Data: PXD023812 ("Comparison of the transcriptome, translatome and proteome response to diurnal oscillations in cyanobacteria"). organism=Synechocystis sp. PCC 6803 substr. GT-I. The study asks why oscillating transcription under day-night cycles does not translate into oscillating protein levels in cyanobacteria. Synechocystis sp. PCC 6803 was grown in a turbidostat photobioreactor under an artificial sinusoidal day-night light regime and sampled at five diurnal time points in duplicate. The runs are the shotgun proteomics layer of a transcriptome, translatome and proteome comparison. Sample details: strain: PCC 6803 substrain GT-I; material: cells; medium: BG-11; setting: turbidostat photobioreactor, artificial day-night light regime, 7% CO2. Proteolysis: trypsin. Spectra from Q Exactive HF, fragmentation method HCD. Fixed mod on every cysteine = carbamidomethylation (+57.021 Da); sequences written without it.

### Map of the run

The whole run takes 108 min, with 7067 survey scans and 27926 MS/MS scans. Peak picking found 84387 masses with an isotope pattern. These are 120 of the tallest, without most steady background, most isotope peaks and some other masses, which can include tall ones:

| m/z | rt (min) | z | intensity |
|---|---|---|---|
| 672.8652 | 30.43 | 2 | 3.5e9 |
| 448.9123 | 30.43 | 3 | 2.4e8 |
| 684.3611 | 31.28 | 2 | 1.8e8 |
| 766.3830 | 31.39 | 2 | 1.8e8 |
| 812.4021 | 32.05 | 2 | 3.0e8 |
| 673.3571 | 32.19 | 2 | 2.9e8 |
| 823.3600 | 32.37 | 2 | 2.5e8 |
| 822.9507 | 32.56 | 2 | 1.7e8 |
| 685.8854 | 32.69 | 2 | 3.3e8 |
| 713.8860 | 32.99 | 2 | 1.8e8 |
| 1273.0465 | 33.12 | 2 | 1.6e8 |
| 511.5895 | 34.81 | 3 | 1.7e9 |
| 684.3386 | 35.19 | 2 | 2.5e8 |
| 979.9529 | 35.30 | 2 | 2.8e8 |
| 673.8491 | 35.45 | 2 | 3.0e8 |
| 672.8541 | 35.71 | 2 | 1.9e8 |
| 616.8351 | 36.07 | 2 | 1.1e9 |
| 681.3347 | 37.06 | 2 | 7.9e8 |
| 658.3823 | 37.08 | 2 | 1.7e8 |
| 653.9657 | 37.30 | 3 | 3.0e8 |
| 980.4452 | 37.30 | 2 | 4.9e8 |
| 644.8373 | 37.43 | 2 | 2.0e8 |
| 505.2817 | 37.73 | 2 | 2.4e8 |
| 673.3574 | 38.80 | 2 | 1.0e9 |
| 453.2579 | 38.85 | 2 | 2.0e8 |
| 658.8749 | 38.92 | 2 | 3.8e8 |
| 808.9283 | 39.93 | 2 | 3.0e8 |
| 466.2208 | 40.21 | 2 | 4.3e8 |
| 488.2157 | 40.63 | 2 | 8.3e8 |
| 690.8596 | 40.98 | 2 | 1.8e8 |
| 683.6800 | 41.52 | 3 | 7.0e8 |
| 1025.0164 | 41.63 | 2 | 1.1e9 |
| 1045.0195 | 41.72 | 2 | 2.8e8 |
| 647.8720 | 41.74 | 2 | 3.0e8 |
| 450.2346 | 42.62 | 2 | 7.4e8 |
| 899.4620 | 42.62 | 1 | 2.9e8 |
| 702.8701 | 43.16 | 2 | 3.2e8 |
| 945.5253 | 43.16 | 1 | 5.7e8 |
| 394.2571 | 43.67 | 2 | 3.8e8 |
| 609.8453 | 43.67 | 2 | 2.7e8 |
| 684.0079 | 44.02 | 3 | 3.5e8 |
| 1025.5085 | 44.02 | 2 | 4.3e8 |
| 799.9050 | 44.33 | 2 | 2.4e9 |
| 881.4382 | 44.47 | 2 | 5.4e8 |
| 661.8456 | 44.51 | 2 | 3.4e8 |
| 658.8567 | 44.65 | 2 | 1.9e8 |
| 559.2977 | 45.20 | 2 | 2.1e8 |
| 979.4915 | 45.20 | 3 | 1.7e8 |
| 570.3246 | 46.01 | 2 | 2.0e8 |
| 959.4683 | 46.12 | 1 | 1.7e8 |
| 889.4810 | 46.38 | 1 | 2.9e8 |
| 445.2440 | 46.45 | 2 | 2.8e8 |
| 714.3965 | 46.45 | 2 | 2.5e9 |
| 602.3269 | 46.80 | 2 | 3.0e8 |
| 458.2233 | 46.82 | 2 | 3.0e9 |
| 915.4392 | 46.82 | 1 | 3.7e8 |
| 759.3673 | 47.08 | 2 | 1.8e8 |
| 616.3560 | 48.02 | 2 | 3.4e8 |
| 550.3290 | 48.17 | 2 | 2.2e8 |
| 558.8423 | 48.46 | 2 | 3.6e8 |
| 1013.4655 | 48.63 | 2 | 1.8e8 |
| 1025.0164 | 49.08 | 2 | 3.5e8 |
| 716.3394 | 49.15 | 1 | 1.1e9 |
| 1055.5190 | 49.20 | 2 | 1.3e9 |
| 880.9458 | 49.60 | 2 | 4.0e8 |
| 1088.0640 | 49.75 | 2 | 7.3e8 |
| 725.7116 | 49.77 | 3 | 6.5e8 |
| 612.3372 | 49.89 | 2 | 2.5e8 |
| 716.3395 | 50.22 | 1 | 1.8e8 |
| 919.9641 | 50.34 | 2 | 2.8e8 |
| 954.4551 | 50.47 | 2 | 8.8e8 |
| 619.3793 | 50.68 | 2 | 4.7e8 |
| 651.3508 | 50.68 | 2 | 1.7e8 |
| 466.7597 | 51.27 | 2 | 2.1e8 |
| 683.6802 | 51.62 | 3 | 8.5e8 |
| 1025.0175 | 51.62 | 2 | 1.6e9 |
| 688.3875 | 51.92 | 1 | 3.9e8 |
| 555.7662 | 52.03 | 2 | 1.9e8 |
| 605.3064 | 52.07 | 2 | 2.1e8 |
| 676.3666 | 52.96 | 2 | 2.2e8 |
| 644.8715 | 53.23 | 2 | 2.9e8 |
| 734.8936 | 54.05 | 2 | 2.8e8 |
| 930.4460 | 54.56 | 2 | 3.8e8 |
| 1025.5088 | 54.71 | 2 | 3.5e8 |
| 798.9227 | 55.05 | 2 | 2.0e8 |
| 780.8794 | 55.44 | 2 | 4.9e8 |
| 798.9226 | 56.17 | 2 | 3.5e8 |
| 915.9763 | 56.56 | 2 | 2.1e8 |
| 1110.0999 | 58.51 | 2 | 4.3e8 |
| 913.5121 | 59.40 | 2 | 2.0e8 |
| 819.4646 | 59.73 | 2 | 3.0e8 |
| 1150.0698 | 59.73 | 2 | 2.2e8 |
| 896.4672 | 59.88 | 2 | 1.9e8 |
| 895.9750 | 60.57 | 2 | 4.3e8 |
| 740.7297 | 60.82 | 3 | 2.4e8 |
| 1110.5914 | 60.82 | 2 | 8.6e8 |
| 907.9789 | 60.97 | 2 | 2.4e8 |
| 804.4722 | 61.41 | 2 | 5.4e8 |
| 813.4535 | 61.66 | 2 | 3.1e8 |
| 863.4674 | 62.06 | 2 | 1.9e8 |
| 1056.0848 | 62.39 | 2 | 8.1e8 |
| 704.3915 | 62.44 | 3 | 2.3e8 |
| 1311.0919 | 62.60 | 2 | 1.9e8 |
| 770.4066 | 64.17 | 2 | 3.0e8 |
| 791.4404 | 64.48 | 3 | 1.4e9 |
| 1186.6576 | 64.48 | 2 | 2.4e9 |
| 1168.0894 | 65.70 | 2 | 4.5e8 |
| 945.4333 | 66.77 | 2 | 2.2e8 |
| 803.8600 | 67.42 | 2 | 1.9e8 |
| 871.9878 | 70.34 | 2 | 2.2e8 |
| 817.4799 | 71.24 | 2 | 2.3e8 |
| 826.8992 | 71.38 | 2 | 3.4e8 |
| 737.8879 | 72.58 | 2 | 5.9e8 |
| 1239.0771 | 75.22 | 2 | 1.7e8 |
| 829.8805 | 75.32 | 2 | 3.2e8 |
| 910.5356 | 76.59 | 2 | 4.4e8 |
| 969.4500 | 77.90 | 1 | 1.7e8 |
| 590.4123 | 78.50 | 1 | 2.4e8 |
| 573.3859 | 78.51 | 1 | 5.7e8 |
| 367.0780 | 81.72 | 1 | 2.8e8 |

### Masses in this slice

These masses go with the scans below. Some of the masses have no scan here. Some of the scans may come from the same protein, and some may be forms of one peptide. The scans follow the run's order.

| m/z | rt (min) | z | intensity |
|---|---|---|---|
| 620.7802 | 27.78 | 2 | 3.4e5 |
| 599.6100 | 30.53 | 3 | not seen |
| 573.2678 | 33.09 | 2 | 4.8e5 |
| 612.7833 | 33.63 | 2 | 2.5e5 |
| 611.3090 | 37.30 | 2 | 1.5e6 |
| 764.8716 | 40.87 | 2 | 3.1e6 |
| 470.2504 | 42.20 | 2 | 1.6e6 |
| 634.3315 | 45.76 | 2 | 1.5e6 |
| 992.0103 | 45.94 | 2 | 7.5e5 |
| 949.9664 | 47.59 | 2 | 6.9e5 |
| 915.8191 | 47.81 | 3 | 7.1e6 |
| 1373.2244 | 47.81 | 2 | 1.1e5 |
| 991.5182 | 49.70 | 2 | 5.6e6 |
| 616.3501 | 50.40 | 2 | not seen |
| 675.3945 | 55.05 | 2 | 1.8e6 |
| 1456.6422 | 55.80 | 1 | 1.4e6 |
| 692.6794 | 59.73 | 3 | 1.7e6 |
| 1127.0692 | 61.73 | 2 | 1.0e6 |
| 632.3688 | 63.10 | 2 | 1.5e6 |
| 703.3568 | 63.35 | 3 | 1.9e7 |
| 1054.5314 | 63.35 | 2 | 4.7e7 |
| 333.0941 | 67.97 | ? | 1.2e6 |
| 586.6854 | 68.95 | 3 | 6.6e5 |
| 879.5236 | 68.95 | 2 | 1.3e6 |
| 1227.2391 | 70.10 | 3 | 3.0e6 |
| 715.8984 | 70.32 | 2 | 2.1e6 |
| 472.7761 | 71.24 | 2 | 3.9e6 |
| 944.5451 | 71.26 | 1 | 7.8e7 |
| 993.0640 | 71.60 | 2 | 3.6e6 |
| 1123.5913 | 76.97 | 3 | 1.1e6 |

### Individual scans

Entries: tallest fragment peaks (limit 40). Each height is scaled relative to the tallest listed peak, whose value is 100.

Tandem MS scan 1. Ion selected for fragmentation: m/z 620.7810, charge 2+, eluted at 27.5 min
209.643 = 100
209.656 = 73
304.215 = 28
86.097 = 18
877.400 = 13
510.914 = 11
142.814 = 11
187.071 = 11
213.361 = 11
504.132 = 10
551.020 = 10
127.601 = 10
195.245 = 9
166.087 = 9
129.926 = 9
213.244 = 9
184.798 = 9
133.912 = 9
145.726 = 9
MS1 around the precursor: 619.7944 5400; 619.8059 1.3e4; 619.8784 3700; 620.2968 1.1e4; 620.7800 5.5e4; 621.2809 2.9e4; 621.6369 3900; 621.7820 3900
Peptide: GEIDSTAM(+15.99)LCK
How sure: about even
Marked peaks: 187.071 [b2]; 86.097 [imm. L/I]

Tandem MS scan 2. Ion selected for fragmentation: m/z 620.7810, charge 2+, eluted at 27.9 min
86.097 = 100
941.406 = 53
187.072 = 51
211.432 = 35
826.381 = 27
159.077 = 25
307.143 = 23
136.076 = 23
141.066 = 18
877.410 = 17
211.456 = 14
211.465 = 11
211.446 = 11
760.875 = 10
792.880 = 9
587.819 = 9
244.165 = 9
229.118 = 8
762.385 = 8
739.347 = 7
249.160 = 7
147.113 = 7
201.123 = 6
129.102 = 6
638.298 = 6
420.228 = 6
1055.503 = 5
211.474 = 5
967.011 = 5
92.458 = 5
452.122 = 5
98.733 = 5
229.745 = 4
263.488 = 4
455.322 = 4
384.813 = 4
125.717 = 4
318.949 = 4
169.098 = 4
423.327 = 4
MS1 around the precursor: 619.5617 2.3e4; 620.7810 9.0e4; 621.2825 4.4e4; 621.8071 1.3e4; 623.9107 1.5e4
Peptide: GEIDSTAM(+15.99)LCK
How sure: almost certain
Marked peaks: 147.113 [y1]; 307.143 [y2]; 420.228 [y3]; 638.298 [y5]; 739.347 [y6]; 826.381 [y7]; 941.406 [y8]; 187.072 [b2]; 129.102 [y1-18]; 762.385 [y7-64]; 877.410 [y8-64]; 159.077 [a2]; 201.123 [internal-ID-28]; 229.118 [internal-ID]; 86.097 [imm. L/I]

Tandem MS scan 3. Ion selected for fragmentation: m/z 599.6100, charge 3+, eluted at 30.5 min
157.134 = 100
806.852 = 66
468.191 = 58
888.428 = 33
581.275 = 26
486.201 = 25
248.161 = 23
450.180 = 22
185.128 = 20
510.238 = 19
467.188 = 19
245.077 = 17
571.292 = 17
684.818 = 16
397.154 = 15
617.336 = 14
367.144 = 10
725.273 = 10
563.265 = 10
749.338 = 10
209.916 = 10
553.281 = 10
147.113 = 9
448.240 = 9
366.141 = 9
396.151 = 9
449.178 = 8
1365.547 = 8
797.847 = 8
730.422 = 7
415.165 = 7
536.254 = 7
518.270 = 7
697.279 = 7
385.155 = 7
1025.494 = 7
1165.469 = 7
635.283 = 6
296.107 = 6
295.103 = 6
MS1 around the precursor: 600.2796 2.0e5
Peptide: AIDEVEDHPDLDAETK
How sure: almost certain
Marked peaks: 147.113 [y1]; 248.161 [y2]; 448.240 [y4]; 563.265 [y5]; 888.428 [y8]; 1025.494 [y9]; 635.283 [y11^2]; 684.818 [y12^2]; 749.338 [y13^2]; 806.852 [y14^2]; 185.128 [b2]; 797.847 [y14-18^2]; 157.134 [a2]; 245.077 [internal-DE]

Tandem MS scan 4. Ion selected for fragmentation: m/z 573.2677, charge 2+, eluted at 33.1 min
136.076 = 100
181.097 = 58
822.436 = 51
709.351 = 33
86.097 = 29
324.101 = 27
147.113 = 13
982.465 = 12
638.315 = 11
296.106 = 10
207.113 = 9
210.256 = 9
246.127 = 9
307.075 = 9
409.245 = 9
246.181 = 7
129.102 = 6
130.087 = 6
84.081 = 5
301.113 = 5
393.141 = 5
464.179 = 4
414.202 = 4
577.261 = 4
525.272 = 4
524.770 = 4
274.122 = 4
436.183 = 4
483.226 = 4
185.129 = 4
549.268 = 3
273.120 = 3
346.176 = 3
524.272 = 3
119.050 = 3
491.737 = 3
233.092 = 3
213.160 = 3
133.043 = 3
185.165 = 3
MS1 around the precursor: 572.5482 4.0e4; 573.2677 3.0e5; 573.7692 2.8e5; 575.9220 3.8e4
Peptide: YCLANDYVK
How sure: almost certain
Marked peaks: 147.113 [y1]; 246.181 [y2]; 409.245 [y3]; 524.272 [y4]; 638.315 [y5]; 709.351 [y6]; 822.436 [y7]; 982.465 [y8]; 491.737 [y8^2]; 324.101 [b2]; 129.102 [y1-18]; 130.087 [y1-17]; 346.176 [y6-18^2]; 483.226 [y8-17^2]; 296.106 [a2]; 185.129 [internal-LA]; 246.127 [internal-CL-28]; 274.122 [internal-CL]; 301.113 [internal-AND]; 393.141 [internal-NDY]; 464.179 [internal-ANDY]; 84.081 [imm. K-17]; 86.097 [imm. L/I]; 133.043 [imm. C(cam)]; 136.076 [imm. Y]

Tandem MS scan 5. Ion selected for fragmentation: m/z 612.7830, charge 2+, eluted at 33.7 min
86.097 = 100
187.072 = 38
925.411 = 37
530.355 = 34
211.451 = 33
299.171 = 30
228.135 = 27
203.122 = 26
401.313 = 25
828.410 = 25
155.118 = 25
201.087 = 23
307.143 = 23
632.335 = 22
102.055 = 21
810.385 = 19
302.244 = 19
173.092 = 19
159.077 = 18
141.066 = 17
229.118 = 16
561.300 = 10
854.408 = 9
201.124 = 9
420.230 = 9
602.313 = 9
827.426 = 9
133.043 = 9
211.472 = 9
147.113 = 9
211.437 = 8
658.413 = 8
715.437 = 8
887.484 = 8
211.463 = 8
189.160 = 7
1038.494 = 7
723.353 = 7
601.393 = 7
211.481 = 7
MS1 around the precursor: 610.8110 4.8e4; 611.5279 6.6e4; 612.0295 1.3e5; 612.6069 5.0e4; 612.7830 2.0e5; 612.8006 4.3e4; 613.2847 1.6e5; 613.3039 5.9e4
Compared with scan 2, the neutral mass is about 16.00 Da lighter. Shared peaks include scan 2's b2, y1, y2 and y3. Moved by the same mass: scan 2's y6 to 723.353, y7 to 810.385, y8 to 925.411.
Peptide: GEIDSTAMLCK
How sure: almost certain
Marked peaks: 147.113 [y1]; 307.143 [y2]; 420.230 [y3]; 723.353 [y6]; 810.385 [y7]; 925.411 [y8]; 1038.494 [y9]; 187.072 [b2]; 159.077 [a2]; 86.097 [imm. L/I]; 102.055 [imm. E]; 133.043 [imm. C(cam)]

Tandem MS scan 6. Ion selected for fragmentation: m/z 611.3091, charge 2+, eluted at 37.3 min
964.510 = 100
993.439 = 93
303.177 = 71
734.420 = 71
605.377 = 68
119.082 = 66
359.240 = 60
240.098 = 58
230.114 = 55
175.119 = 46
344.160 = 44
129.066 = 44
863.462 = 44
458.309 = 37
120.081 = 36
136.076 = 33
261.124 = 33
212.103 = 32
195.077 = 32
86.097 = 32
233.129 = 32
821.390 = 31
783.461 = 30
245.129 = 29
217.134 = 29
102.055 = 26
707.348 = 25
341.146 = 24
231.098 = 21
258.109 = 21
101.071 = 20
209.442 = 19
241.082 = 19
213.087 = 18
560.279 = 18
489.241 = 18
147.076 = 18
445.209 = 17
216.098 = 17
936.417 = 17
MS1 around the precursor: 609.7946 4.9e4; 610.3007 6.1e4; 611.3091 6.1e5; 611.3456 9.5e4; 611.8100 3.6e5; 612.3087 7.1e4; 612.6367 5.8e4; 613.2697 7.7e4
Peptide: EQTEEFVAIR
How sure: almost certain
Marked peaks: 175.119 [y1]; 359.240 [y3]; 458.309 [y4]; 605.377 [y5]; 734.420 [y6]; 863.462 [y7]; 964.510 [y8]; 258.109 [b2]; 240.098 [b2-18]; 241.082 [b2-17]; 341.146 [b3-18]; 102.055 [a1]; 230.114 [a2]; 213.087 [internal-TE-18]; 231.098 [internal-TE]; 86.097 [imm. L/I]; 101.071 [imm. Q]; 120.081 [imm. F]

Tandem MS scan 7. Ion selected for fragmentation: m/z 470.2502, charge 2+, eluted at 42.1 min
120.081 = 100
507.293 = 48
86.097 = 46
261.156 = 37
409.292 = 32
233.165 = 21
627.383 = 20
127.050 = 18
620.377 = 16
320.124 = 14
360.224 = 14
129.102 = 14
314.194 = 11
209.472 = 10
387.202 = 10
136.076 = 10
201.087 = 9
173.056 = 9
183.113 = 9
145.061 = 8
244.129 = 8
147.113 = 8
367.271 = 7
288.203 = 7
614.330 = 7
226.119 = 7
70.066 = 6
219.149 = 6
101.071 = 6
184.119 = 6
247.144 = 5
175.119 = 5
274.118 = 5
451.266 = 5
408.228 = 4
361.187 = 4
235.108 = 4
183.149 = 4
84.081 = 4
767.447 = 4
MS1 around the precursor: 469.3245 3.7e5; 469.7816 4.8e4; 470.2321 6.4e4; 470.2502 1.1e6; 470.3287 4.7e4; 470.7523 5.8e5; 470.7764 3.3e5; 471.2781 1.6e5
Peptide: GDFIFVNK
How sure: almost certain
Marked peaks: 147.113 [y1]; 261.156 [y2]; 360.224 [y3]; 507.293 [y4]; 620.377 [y5]; 767.447 [y6]; 173.056 [b2]; 320.124 [b3]; 129.102 [y1-18]; 244.129 [y2-17]; 145.061 [a2]; 219.149 [internal-FV-28]; 247.144 [internal-FV]; 361.187 [internal-FVN]; 408.228 [internal-FIF]; 84.081 [imm. K-17]; 86.097 [imm. L/I]; 120.081 [imm. F]

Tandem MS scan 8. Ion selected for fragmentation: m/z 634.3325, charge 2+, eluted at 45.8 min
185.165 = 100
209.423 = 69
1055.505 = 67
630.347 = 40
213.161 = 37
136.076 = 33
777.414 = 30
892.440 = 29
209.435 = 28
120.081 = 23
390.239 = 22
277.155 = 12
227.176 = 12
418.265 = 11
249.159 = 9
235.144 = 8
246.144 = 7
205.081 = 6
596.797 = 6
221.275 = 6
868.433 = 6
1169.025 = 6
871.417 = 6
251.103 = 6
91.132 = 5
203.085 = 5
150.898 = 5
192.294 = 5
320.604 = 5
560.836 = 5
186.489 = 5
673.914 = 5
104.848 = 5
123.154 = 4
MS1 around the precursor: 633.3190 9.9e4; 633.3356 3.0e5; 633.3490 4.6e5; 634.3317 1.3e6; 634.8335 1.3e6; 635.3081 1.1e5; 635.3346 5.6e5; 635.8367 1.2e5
Peptide: IVYDFPDTGLK
How sure: almost certain
Marked peaks: 418.265 [y4]; 630.347 [y6]; 777.414 [y7]; 892.440 [y8]; 1055.505 [y9]; 213.161 [b2]; 185.165 [a2]; 120.081 [imm. F]; 136.076 [imm. Y]

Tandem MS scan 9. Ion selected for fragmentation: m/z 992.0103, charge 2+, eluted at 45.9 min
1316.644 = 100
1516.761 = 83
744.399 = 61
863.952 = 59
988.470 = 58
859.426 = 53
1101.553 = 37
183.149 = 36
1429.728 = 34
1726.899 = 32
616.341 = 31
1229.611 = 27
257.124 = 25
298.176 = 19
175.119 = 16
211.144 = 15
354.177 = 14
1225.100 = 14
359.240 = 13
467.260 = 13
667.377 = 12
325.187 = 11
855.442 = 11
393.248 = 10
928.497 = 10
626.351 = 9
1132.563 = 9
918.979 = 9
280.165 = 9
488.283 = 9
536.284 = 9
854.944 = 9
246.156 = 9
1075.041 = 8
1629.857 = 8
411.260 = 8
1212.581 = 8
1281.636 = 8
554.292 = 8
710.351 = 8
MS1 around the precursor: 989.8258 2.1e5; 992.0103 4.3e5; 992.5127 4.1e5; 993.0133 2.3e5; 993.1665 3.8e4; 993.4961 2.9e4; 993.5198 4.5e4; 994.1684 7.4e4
Peptide: AGQPISLSQLEN(+0.98)QGAELAR
How sure: almost certain
Marked peaks: 175.119 [y1]; 246.156 [y2]; 359.240 [y3]; 488.283 [y4]; 616.341 [y6]; 744.399 [y7]; 859.426 [y8]; 988.470 [y9]; 1101.553 [y10]; 1229.611 [y11]; 1316.644 [y12]; 1429.728 [y13]; 1516.761 [y14]; 1629.857 [y15]; 1726.899 [y16]; 863.952 [y16^2]; 257.124 [b3]; 354.177 [b4]; 467.260 [b5]; 554.292 [b6]; 667.377 [b7]; 1212.581 [y11-17]; 854.944 [y16-18^2]; 855.442 [y16-17^2]; 918.979 [y17-18^2]; 536.284 [b6-18]; 183.149 [internal-PI-28]; 211.144 [internal-PI]; 280.165 [internal-PIS-18]; 298.176 [internal-PIS]; 411.260 [internal-PISL]; 626.351 [internal-PISLSQ]

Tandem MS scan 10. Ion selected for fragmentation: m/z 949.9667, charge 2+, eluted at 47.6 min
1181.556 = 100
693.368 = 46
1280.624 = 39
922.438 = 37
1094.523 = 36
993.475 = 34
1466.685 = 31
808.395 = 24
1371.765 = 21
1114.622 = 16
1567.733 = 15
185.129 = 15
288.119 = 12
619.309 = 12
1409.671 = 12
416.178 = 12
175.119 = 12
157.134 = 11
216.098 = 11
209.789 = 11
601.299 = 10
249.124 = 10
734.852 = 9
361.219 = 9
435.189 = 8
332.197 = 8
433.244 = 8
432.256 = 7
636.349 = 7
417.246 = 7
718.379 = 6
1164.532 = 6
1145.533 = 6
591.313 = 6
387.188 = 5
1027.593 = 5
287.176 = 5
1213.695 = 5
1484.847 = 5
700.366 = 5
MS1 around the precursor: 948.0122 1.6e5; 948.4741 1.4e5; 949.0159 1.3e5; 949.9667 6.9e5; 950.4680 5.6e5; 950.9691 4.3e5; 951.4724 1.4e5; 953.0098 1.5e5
Peptide: ALFTGEVSTANN(+0.98)GGFASVR
How sure: almost certain
Marked peaks: 175.119 [y1]; 361.219 [y3]; 432.256 [y4]; 636.349 [y6]; 693.368 [y7]; 808.395 [y8]; 922.438 [y9]; 993.475 [y10]; 1094.523 [y11]; 1181.556 [y12]; 1280.624 [y13]; 1409.671 [y14]; 1466.685 [y15]; 1567.733 [y16]; 185.129 [b2]; 332.197 [b3]; 433.244 [b4]; 619.309 [b6]; 718.379 [b7]; 1164.532 [y12-17]; 601.299 [b6-18]; 700.366 [b7-18]; 157.134 [a2]; 591.313 [a6]; 249.124 [internal-FT]; 288.119 [internal-TGE]; 387.188 [internal-TGEV]; 435.189 [internal-FTGE]

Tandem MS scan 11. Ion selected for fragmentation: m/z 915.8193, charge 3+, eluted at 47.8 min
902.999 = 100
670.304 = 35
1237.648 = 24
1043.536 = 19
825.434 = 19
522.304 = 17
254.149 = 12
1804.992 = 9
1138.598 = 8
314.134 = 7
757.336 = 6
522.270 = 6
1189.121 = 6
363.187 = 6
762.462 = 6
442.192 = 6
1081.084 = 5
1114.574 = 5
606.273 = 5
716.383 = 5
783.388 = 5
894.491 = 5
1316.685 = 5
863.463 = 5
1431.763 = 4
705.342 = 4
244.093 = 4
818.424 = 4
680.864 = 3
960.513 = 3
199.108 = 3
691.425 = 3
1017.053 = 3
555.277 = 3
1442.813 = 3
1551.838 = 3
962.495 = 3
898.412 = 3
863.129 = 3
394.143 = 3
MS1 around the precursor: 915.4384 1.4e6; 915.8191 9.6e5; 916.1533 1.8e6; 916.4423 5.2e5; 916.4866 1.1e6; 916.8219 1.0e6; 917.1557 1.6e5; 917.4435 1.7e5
Peptide: GTLPTDQLDPRPVIQAPQLVQDSEK
How sure: almost certain
Marked peaks: 363.187 [y3]; 606.273 [y5]; 705.342 [y6]; 818.424 [y7]; 1043.536 [y9]; 522.270 [y9^2]; 1114.574 [y10]; 1551.838 [y14]; 1804.992 [y16]; 902.999 [y16^2]; 960.513 [y17^2]; 1017.053 [y18^2]; 1081.084 [y19^2]; 1138.598 [y20^2]; 1189.121 [y21^2]; 1237.648 [y22^2]; 825.434 [y22^3]; 863.129 [y23^3]; 894.491 [y16-17^2]; 254.149 [b3-18]; 199.108 [internal-PT]; 244.093 [internal-DQ]; 314.134 [internal-PTD]; 442.192 [internal-PTDQ]; 555.277 [internal-PTDQL]; 670.304 [internal-PTDQLD]; 691.425 [internal-PRPVIQ]; 863.463 [y23^3 isotope]

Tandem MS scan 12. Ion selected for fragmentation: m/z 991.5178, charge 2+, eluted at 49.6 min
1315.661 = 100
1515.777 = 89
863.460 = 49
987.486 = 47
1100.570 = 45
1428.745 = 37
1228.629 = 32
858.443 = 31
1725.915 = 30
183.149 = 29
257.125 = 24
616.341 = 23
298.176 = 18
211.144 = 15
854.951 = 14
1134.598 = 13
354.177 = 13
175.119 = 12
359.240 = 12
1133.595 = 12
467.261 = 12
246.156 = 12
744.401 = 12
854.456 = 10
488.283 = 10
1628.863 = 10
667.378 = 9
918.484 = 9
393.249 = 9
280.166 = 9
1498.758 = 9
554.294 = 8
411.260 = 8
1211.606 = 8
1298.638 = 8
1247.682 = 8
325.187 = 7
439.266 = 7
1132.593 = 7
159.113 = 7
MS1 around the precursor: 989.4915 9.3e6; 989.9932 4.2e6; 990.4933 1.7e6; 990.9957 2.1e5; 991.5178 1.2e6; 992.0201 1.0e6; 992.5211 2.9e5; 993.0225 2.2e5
Compared with scan 9, the neutral mass is about 0.99 Da lighter. Shared peaks include scan 9's b6, b7, y1, y2, y3, y4, y6 and y7. Moved by the same mass: scan 9's y8 to 858.443, y9 to 987.486, y10 to 1100.570, y11 to 1228.629, y12 to 1315.661.
Peptide: AGQPISLSQLENQGAELAR
How sure: almost certain
Marked peaks: 175.119 [y1]; 246.156 [y2]; 359.240 [y3]; 488.283 [y4]; 616.341 [y6]; 744.401 [y7]; 858.443 [y8]; 987.486 [y9]; 1100.570 [y10]; 1228.629 [y11]; 1315.661 [y12]; 1428.745 [y13]; 1515.777 [y14]; 1628.863 [y15]; 1725.915 [y16]; 863.460 [y16^2]; 257.125 [b3]; 354.177 [b4]; 467.261 [b5]; 554.294 [b6]; 667.378 [b7]; 1211.606 [y11-17]; 1298.638 [y12-17]; 1498.758 [y14-17]; 854.456 [y16-18^2]; 854.951 [y16-17^2]; 918.484 [y17-18^2]; 439.266 [a5]; 183.149 [internal-PI-28]; 211.144 [internal-PI]; 280.166 [internal-PIS-18]; 298.176 [internal-PIS]; 411.260 [internal-PISL]

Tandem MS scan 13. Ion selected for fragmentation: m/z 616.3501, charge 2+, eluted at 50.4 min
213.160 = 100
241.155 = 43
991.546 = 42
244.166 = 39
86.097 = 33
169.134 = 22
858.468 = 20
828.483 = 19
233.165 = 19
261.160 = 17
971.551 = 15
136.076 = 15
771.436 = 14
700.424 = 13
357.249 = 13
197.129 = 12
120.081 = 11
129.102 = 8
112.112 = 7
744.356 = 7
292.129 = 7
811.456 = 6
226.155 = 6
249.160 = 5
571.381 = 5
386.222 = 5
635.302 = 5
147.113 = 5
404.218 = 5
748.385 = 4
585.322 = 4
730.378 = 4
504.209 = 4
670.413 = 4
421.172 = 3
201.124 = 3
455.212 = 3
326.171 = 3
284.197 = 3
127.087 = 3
Peptide: (+26.02)-TLYQETILPK
How sure: more likely than not
Marked peaks: 147.113 [y1]; 244.166 [y2]; 357.249 [y3]; 571.381 [y5]; 700.424 [y6]; 828.483 [y7]; 991.546 [y8]; 241.155 [b2]; 404.218 [b3]; 129.102 [y1-18]; 226.155 [y2-18]; 811.456 [y7-17]; 744.356 [b6-18]; 213.160 [a2]; 292.129 [internal-YQ]; 421.172 [internal-YQE]; 86.097 [imm. L/I]; 136.076 [imm. Y]

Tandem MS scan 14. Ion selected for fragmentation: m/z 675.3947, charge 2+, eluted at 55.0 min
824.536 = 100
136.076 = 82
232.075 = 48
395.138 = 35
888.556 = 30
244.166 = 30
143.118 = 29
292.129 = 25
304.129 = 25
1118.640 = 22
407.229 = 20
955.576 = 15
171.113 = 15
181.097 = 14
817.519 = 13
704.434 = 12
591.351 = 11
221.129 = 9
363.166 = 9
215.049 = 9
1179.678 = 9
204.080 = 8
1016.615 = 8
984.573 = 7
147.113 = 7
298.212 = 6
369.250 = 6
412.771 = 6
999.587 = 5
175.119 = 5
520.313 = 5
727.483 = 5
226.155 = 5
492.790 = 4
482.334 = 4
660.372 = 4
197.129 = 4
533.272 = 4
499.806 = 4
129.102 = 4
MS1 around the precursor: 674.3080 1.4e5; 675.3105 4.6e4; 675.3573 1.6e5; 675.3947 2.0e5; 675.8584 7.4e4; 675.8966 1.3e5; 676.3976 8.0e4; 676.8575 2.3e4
Peptide: AVYQALLAIYPK
How sure: almost certain
Marked peaks: 147.113 [y1]; 244.166 [y2]; 407.229 [y3]; 520.313 [y4]; 591.351 [y5]; 704.434 [y6]; 817.519 [y7]; 888.556 [y8]; 1016.615 [y9]; 1179.678 [y10]; 171.113 [b2]; 533.272 [b5]; 129.102 [y1-18]; 226.155 [y2-18]; 999.587 [y9-17]; 143.118 [a2]; 292.129 [internal-YQ]; 298.212 [internal-ALL]; 363.166 [internal-YQA]; 369.250 [internal-ALLA]; 136.076 [imm. Y]

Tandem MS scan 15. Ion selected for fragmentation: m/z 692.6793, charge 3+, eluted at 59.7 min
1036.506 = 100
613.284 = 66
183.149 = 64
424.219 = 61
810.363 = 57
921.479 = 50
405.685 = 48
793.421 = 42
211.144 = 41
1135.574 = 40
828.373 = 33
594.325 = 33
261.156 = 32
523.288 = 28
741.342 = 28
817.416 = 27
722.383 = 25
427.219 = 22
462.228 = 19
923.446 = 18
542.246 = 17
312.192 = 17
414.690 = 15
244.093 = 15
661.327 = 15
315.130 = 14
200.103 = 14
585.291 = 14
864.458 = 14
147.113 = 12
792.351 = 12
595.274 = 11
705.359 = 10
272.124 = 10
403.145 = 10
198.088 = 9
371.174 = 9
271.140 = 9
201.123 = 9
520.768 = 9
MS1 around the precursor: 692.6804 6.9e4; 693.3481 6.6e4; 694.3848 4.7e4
Peptide: IMEMAAAIADQLGVTEQQR selected as M+1
How sure: about even
Marked peaks: 661.327 [y5]; 817.416 [y7]; 520.768 [y9-18^2]

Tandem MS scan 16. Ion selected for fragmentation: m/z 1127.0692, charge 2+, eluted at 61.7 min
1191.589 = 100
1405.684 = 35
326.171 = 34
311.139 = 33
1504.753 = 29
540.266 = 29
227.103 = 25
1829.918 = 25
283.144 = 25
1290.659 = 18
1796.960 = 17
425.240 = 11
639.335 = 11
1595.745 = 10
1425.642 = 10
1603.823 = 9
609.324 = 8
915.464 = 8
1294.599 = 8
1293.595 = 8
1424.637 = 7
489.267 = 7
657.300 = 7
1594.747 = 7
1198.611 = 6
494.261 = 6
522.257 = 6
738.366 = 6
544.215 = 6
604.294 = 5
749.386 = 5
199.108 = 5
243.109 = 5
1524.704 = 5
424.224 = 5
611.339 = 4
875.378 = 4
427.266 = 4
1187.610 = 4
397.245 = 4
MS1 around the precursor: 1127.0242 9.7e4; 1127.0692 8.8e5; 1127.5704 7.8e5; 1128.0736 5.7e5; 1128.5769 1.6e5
Peptide: FYLPEVVDVPEQVEYEGIK
How sure: almost certain
Marked peaks: 609.324 [y5]; 738.366 [y6]; 1191.589 [y10]; 1290.659 [y11]; 1405.684 [y12]; 1504.753 [y13]; 1603.823 [y14]; 1829.918 [y16]; 915.464 [y16^2]; 311.139 [b2]; 424.224 [b3]; 749.386 [b6]; 283.144 [a2]; 199.108 [internal-PE-28]; 227.103 [internal-PE]; 326.171 [internal-PEV]; 425.240 [internal-PEVV]; 540.266 [internal-PEVVD]; 639.335 [internal-PEVVDV]

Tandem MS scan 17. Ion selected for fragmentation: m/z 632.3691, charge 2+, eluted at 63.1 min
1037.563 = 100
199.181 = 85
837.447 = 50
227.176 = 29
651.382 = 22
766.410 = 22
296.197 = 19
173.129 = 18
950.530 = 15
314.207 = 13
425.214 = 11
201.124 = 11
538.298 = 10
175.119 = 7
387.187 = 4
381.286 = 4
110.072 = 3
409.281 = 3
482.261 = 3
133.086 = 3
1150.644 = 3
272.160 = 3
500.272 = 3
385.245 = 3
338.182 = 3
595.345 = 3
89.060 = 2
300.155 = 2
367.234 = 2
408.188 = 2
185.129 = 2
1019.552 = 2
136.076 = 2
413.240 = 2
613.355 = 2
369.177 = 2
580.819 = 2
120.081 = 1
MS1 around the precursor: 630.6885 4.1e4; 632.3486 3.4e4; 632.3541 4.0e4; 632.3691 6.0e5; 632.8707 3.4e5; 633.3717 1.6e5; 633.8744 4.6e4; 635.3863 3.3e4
Peptide: LISIADLISYR
How sure: almost certain
Marked peaks: 175.119 [y1]; 338.182 [y2]; 425.214 [y3]; 538.298 [y4]; 651.382 [y5]; 766.410 [y6]; 837.447 [y7]; 950.530 [y8]; 1037.563 [y9]; 1150.644 [y10]; 227.176 [b2]; 314.207 [b3]; 613.355 [b6]; 408.188 [y3-17]; 1019.552 [y9-18]; 296.197 [b3-18]; 409.281 [b4-18]; 595.345 [b6-18]; 199.181 [a2]; 173.129 [internal-IS-28]; 185.129 [internal-IA]; 201.124 [internal-IS]; 272.160 [internal-SIA]; 300.155 [internal-IAD]; 385.245 [internal-ISIA]; 387.187 [internal-SIAD]; 413.240 [internal-IADL]; 136.076 [imm. Y]

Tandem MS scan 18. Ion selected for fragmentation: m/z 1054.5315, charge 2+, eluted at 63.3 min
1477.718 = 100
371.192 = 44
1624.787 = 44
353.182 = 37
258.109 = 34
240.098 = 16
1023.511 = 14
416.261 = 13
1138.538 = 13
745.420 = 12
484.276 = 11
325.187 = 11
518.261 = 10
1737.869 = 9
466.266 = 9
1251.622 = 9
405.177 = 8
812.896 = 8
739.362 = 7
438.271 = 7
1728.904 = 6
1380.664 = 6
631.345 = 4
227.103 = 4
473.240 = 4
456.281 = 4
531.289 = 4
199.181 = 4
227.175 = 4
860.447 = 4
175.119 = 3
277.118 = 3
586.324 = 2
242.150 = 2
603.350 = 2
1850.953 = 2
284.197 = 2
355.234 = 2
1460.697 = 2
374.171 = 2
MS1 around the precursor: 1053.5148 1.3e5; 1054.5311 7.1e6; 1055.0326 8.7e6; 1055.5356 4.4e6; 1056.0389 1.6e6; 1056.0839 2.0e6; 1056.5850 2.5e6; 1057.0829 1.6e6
Peptide: EQLIFPEIDYDTIDQIR
How sure: almost certain
Marked peaks: 175.119 [y1]; 416.261 [y3]; 531.289 [y4]; 745.420 [y6]; 860.447 [y7]; 1023.511 [y8]; 1138.538 [y9]; 1251.622 [y10]; 1380.664 [y11]; 1477.718 [y12]; 739.362 [y12^2]; 1624.787 [y13]; 812.896 [y13^2]; 1737.869 [y14]; 1850.953 [y15]; 258.109 [b2]; 371.192 [b3]; 484.276 [b4]; 631.345 [b5]; 1460.697 [y12-17]; 240.098 [b2-18]; 353.182 [b3-18]; 466.266 [b4-18]; 456.281 [a4]; 603.350 [a5]; 199.181 [internal-LI-28]; 227.103 [internal-PE]; 227.175 [internal-LI]; 242.150 [internal-QL]; 355.234 [internal-QLI]; 374.171 [internal-FPE]

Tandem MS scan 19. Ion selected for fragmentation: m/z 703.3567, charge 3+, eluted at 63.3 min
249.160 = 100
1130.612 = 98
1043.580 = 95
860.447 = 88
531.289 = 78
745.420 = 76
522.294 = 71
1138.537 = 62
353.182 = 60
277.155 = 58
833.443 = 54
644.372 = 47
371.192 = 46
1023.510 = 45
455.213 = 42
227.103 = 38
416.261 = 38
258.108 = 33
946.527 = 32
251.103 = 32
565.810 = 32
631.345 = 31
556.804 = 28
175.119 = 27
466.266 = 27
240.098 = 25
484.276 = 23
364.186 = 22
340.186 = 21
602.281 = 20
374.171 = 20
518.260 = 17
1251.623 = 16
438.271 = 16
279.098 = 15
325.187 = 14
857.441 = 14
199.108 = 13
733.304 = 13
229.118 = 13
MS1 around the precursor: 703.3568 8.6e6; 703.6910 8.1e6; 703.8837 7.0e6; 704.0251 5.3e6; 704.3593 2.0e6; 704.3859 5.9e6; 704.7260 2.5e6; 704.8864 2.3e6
Same neutral mass as scan 18, at another charge and at about the same time. Recurring here: scan 18's y1, y3, y4, y6, y7, y8, y9 and y10.
Peptide: EQLIFPEIDYDTIDQIR
How sure: almost certain
Marked peaks: 175.119 [y1]; 416.261 [y3]; 531.289 [y4]; 644.372 [y5]; 745.420 [y6]; 860.447 [y7]; 1023.510 [y8]; 1138.537 [y9]; 1251.623 [y10]; 258.108 [b2]; 371.192 [b3]; 484.276 [b4]; 631.345 [b5]; 857.441 [b7]; 240.098 [b2-18]; 353.182 [b3-18]; 466.266 [b4-18]; 199.108 [internal-PE-28]; 227.103 [internal-PE]; 229.118 [internal-ID]; 251.103 [internal-DY-28]; 279.098 [internal-DY]; 340.186 [internal-PEI]; 374.171 [internal-FPE]; 455.213 [internal-PEID]; 733.304 [internal-PEIDYD]
Probable second peptide in the scan: LYSPLEAMELLK (2+), giving 277.155 [b2]; 364.186 [b3]; 833.443 [y7]; 946.527 [y8]; 1043.580 [y9]; 1130.612 [y10]

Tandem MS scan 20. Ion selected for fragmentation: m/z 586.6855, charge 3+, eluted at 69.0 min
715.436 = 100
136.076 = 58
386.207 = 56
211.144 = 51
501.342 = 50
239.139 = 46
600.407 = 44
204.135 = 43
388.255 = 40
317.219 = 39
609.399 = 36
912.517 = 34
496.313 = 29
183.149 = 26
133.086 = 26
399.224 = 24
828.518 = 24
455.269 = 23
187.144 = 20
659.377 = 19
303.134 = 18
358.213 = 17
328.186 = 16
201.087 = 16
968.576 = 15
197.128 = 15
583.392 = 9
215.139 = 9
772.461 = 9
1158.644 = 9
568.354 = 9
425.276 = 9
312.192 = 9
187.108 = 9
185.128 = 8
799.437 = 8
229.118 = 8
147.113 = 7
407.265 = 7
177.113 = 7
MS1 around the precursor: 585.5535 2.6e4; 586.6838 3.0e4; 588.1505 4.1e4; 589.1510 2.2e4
Peptide: IPLTLAYGTLDVLALGK
How sure: almost certain
Marked peaks: 147.113 [y1]; 204.135 [y2]; 317.219 [y3]; 388.255 [y4]; 501.342 [y5]; 600.407 [y6]; 715.436 [y7]; 828.518 [y8]; 211.144 [b2]; 425.276 [b4]; 609.399 [b6]; 772.461 [b7]; 1158.644 [b11]; 187.108 [y2-17]; 968.576 [y10-18]; 407.265 [b4-18]; 912.517 [b9-18]; 183.149 [a2]; 185.128 [internal-LA]; 187.144 [internal-LT-28]; 197.128 [internal-LT-18]; 215.139 [internal-LT]; 229.118 [internal-LD]; 312.192 [internal-PLT]; 328.186 [internal-LDV]; 399.224 [internal-DVLA]; 496.313 [internal-PLTLA]; 659.377 [internal-PLTLAY]; 136.076 [imm. Y]

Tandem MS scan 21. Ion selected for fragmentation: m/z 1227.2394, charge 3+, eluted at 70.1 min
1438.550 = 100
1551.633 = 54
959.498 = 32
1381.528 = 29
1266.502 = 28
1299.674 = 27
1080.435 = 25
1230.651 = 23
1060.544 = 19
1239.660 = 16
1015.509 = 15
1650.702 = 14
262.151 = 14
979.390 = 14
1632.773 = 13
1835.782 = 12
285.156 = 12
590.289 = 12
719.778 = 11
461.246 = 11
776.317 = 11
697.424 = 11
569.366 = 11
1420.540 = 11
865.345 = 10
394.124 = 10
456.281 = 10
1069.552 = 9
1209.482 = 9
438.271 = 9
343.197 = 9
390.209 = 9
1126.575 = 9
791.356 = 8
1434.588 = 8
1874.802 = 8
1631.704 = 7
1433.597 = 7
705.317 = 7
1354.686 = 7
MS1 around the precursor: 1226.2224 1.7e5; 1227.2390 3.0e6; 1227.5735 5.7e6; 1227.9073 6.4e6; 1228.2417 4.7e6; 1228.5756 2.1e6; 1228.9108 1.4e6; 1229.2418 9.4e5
Peptide: LQTLLQDEQGIDYDLVNAVLGN(+0.98)GETNCDEAQSR
How sure: almost certain
Marked peaks: 262.151 [y2]; 390.209 [y3]; 461.246 [y4]; 590.289 [y5]; 705.317 [y6]; 865.345 [y7]; 979.390 [y8]; 1080.435 [y9]; 1209.482 [y10]; 1266.502 [y11]; 1381.528 [y12]; 1438.550 [y13]; 719.778 [y13^2]; 1551.633 [y14]; 776.317 [y14^2]; 1650.702 [y15]; 1835.782 [y17]; 343.197 [b3]; 456.281 [b4]; 569.366 [b5]; 697.424 [b6]; 1069.552 [b9]; 1126.575 [b10]; 1239.660 [b11]; 1354.686 [b12]; 1632.773 [b14]; 1420.540 [y13-18]; 438.271 [b4-18]; 285.156 [internal-VNA]; 394.124 [internal-DYD]

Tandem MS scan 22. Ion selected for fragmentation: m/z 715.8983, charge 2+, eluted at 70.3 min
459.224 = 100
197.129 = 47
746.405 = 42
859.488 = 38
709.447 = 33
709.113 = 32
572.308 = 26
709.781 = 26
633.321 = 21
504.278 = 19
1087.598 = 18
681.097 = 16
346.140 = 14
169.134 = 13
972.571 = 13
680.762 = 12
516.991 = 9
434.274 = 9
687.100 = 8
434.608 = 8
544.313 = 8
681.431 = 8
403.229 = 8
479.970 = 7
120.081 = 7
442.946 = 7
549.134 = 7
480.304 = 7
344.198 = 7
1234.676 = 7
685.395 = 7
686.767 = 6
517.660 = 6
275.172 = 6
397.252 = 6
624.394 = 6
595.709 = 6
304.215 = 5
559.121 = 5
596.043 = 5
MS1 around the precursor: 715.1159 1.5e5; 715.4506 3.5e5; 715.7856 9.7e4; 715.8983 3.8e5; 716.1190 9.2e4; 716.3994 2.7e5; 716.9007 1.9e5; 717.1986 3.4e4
Peptide: (+26.02)-LGFDLLLETGAGAK
How sure: highly likely
Marked peaks: 275.172 [y3]; 403.229 [y5]; 504.278 [y6]; 633.321 [y7]; 746.405 [y8]; 859.488 [y9]; 972.571 [y10]; 1087.598 [y11]; 1234.676 [y12]; 197.129 [b2]; 344.198 [b3]; 459.224 [b4]; 572.308 [b5]; 685.395 [b6]; 169.134 [a2]; 544.313 [a5]; 120.081 [imm. F]

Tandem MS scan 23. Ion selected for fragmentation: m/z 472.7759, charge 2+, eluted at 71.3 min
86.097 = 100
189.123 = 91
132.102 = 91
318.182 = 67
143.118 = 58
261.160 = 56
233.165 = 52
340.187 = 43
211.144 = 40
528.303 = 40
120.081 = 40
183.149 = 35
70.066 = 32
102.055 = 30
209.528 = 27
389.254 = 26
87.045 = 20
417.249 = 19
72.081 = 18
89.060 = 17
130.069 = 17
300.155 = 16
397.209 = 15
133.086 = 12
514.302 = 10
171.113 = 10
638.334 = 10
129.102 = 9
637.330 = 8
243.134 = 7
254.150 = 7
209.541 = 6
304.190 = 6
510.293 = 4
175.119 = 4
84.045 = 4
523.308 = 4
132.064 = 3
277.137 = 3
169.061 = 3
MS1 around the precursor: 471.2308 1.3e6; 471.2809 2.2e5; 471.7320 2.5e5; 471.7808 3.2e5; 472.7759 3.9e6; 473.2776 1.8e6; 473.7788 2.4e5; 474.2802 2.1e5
Peptide: FLGVPLEGL
How sure: almost certain
Marked peaks: 132.102 [y1]; 189.123 [y2]; 528.303 [y5]; 261.160 [b2]; 318.182 [b3]; 417.249 [b4]; 514.302 [b5]; 171.113 [y2-18]; 300.155 [y3-18]; 510.293 [y5-18]; 233.165 [a2]; 389.254 [a4]; 183.149 [internal-PL-28]; 211.144 [internal-PL]; 243.134 [internal-LE]; 254.150 [internal-GVP]; 340.187 [internal-PLE]; 397.209 [internal-PLEG]; 70.066 [imm. P]; 72.081 [imm. V]; 84.045 [imm. E-18]; 86.097 [imm. L/I]; 102.055 [imm. E]; 120.081 [imm. F]

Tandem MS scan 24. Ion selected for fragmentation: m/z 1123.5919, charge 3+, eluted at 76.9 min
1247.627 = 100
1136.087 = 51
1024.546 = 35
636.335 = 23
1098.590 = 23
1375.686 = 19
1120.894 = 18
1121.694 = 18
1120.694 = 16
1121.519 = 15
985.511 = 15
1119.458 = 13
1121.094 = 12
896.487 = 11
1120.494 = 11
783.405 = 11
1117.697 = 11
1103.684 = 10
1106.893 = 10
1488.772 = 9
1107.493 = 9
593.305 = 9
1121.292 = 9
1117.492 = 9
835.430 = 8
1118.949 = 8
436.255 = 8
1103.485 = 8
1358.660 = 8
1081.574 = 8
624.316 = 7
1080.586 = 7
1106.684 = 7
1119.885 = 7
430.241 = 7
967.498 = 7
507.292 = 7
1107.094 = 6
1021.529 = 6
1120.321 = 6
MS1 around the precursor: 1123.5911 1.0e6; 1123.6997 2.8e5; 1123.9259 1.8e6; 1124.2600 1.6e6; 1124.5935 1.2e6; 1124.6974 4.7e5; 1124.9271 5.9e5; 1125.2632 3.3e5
Peptide: SAITQWQGLIPPGLAAEFLQPESVEIYGTPR
How sure: highly likely
Marked peaks: 430.241 [y4]; 593.305 [y5]; 835.430 [y7]; 1021.529 [y9]; 1247.627 [y11]; 624.316 [y11^2]; 1375.686 [y12]; 1488.772 [y13]; 1136.087 [y21^2]; 985.511 [b9]; 1098.590 [b10]; 1358.660 [y12-17]; 967.498 [b9-18]; 1080.586 [b10-18]; 1081.574 [b10-17]; 436.255 [internal-PPGLA]; 507.292 [internal-PPGLAA]

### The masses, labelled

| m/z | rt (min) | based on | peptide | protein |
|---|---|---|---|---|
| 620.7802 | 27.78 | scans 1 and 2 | GEIDSTAM(+15.99)LCK | glyS |
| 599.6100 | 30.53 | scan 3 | AIDEVEDHPDLDAETK | Sll0513 protein (Q55474) |
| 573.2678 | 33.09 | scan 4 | YCLANDYVK | Slr0586 protein (P74722) |
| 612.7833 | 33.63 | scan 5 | GEIDSTAMLCK | glyS |
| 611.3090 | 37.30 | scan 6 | EQTEEFVAIR | Slr0586 protein (P74722) |
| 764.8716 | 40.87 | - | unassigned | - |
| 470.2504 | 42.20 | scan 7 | GDFIFVNK | glyS |
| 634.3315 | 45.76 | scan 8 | IVYDFPDTGLK | Slr1407 protein (P73593) |
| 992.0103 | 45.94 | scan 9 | AGQPISLSQLEN(+0.98)QGAELAR | ycf4 |
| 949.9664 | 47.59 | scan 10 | ALFTGEVSTANN(+0.98)GGFASVR | Sll0096 protein (Q55883) |
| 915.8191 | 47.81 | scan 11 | GTLPTDQLDPRPVIQAPQLVQDSEK | glyS |
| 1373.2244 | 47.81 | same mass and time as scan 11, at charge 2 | GTLPTDQLDPRPVIQAPQLVQDSEK | glyS |
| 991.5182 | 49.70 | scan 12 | AGQPISLSQLENQGAELAR | ycf4 |
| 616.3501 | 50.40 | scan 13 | (+26.02)-TLYQETILPK (uncertain) | rplE, if the peptide is right |
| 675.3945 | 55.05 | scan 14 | AVYQALLAIYPK | glyS |
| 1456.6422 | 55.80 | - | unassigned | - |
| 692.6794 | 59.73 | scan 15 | IMEMAAAIADQLGVTEQQR selected as M+1 (uncertain) | glyS, if the peptide is right |
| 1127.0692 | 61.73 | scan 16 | FYLPEVVDVPEQVEYEGIK | Sll0096 protein (Q55883) |
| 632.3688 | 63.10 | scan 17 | LISIADLISYR | ribBA |
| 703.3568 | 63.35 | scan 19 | EQLIFPEIDYDTIDQIR | rplE |
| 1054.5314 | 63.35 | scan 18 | EQLIFPEIDYDTIDQIR | rplE |
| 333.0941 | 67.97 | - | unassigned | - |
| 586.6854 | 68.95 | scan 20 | IPLTLAYGTLDVLALGK | Sll0513 protein (Q55474) |
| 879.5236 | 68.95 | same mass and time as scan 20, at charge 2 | IPLTLAYGTLDVLALGK | Sll0513 protein (Q55474) |
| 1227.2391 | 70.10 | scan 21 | LQTLLQDEQGIDYDLVNAVLGN(+0.98)GETNCDEAQSR | glyS |
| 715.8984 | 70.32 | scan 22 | (+26.02)-LGFDLLLETGAGAK | pntA |
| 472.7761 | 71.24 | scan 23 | FLGVPLEGL | ycf4 |
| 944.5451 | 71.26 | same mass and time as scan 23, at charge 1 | FLGVPLEGL | ycf4 |
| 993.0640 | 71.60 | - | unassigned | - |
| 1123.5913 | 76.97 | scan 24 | SAITQWQGLIPPGLAAEFLQPESVEIYGTPR | glyS |

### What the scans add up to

- Scans 2, 5, 7, 11, 14, 21 and 24: 6 peptides of Glycine--tRNA ligase beta subunit (glyS, Q55690). These scans cover residues 22-52, 112-119, 389-399, 538-570 and 615-651 of its 722 residues. Scans 1 and 15 may belong here too.
- Scans 3 and 20: 2 peptides of Sll0513 protein (sll0513, Q55474). These scans cover residues 48-63 and 243-259 of its 277 residues.
- Scans 4 and 6: 2 peptides of Slr0586 protein (slr0586, P74722). These scans cover residues 94-103 and 166-174 of its 257 residues.
- Scans 9, 12 and 23: 2 peptides of Photosystem I assembly protein Ycf4 (ycf4, P72705). These scans cover residues 161-188 of its 188 residues.
- Scans 10 and 16: 2 peptides of Sll0096 protein (sll0096, Q55883). These scans cover residues 103-121 and 174-192 of its 448 residues.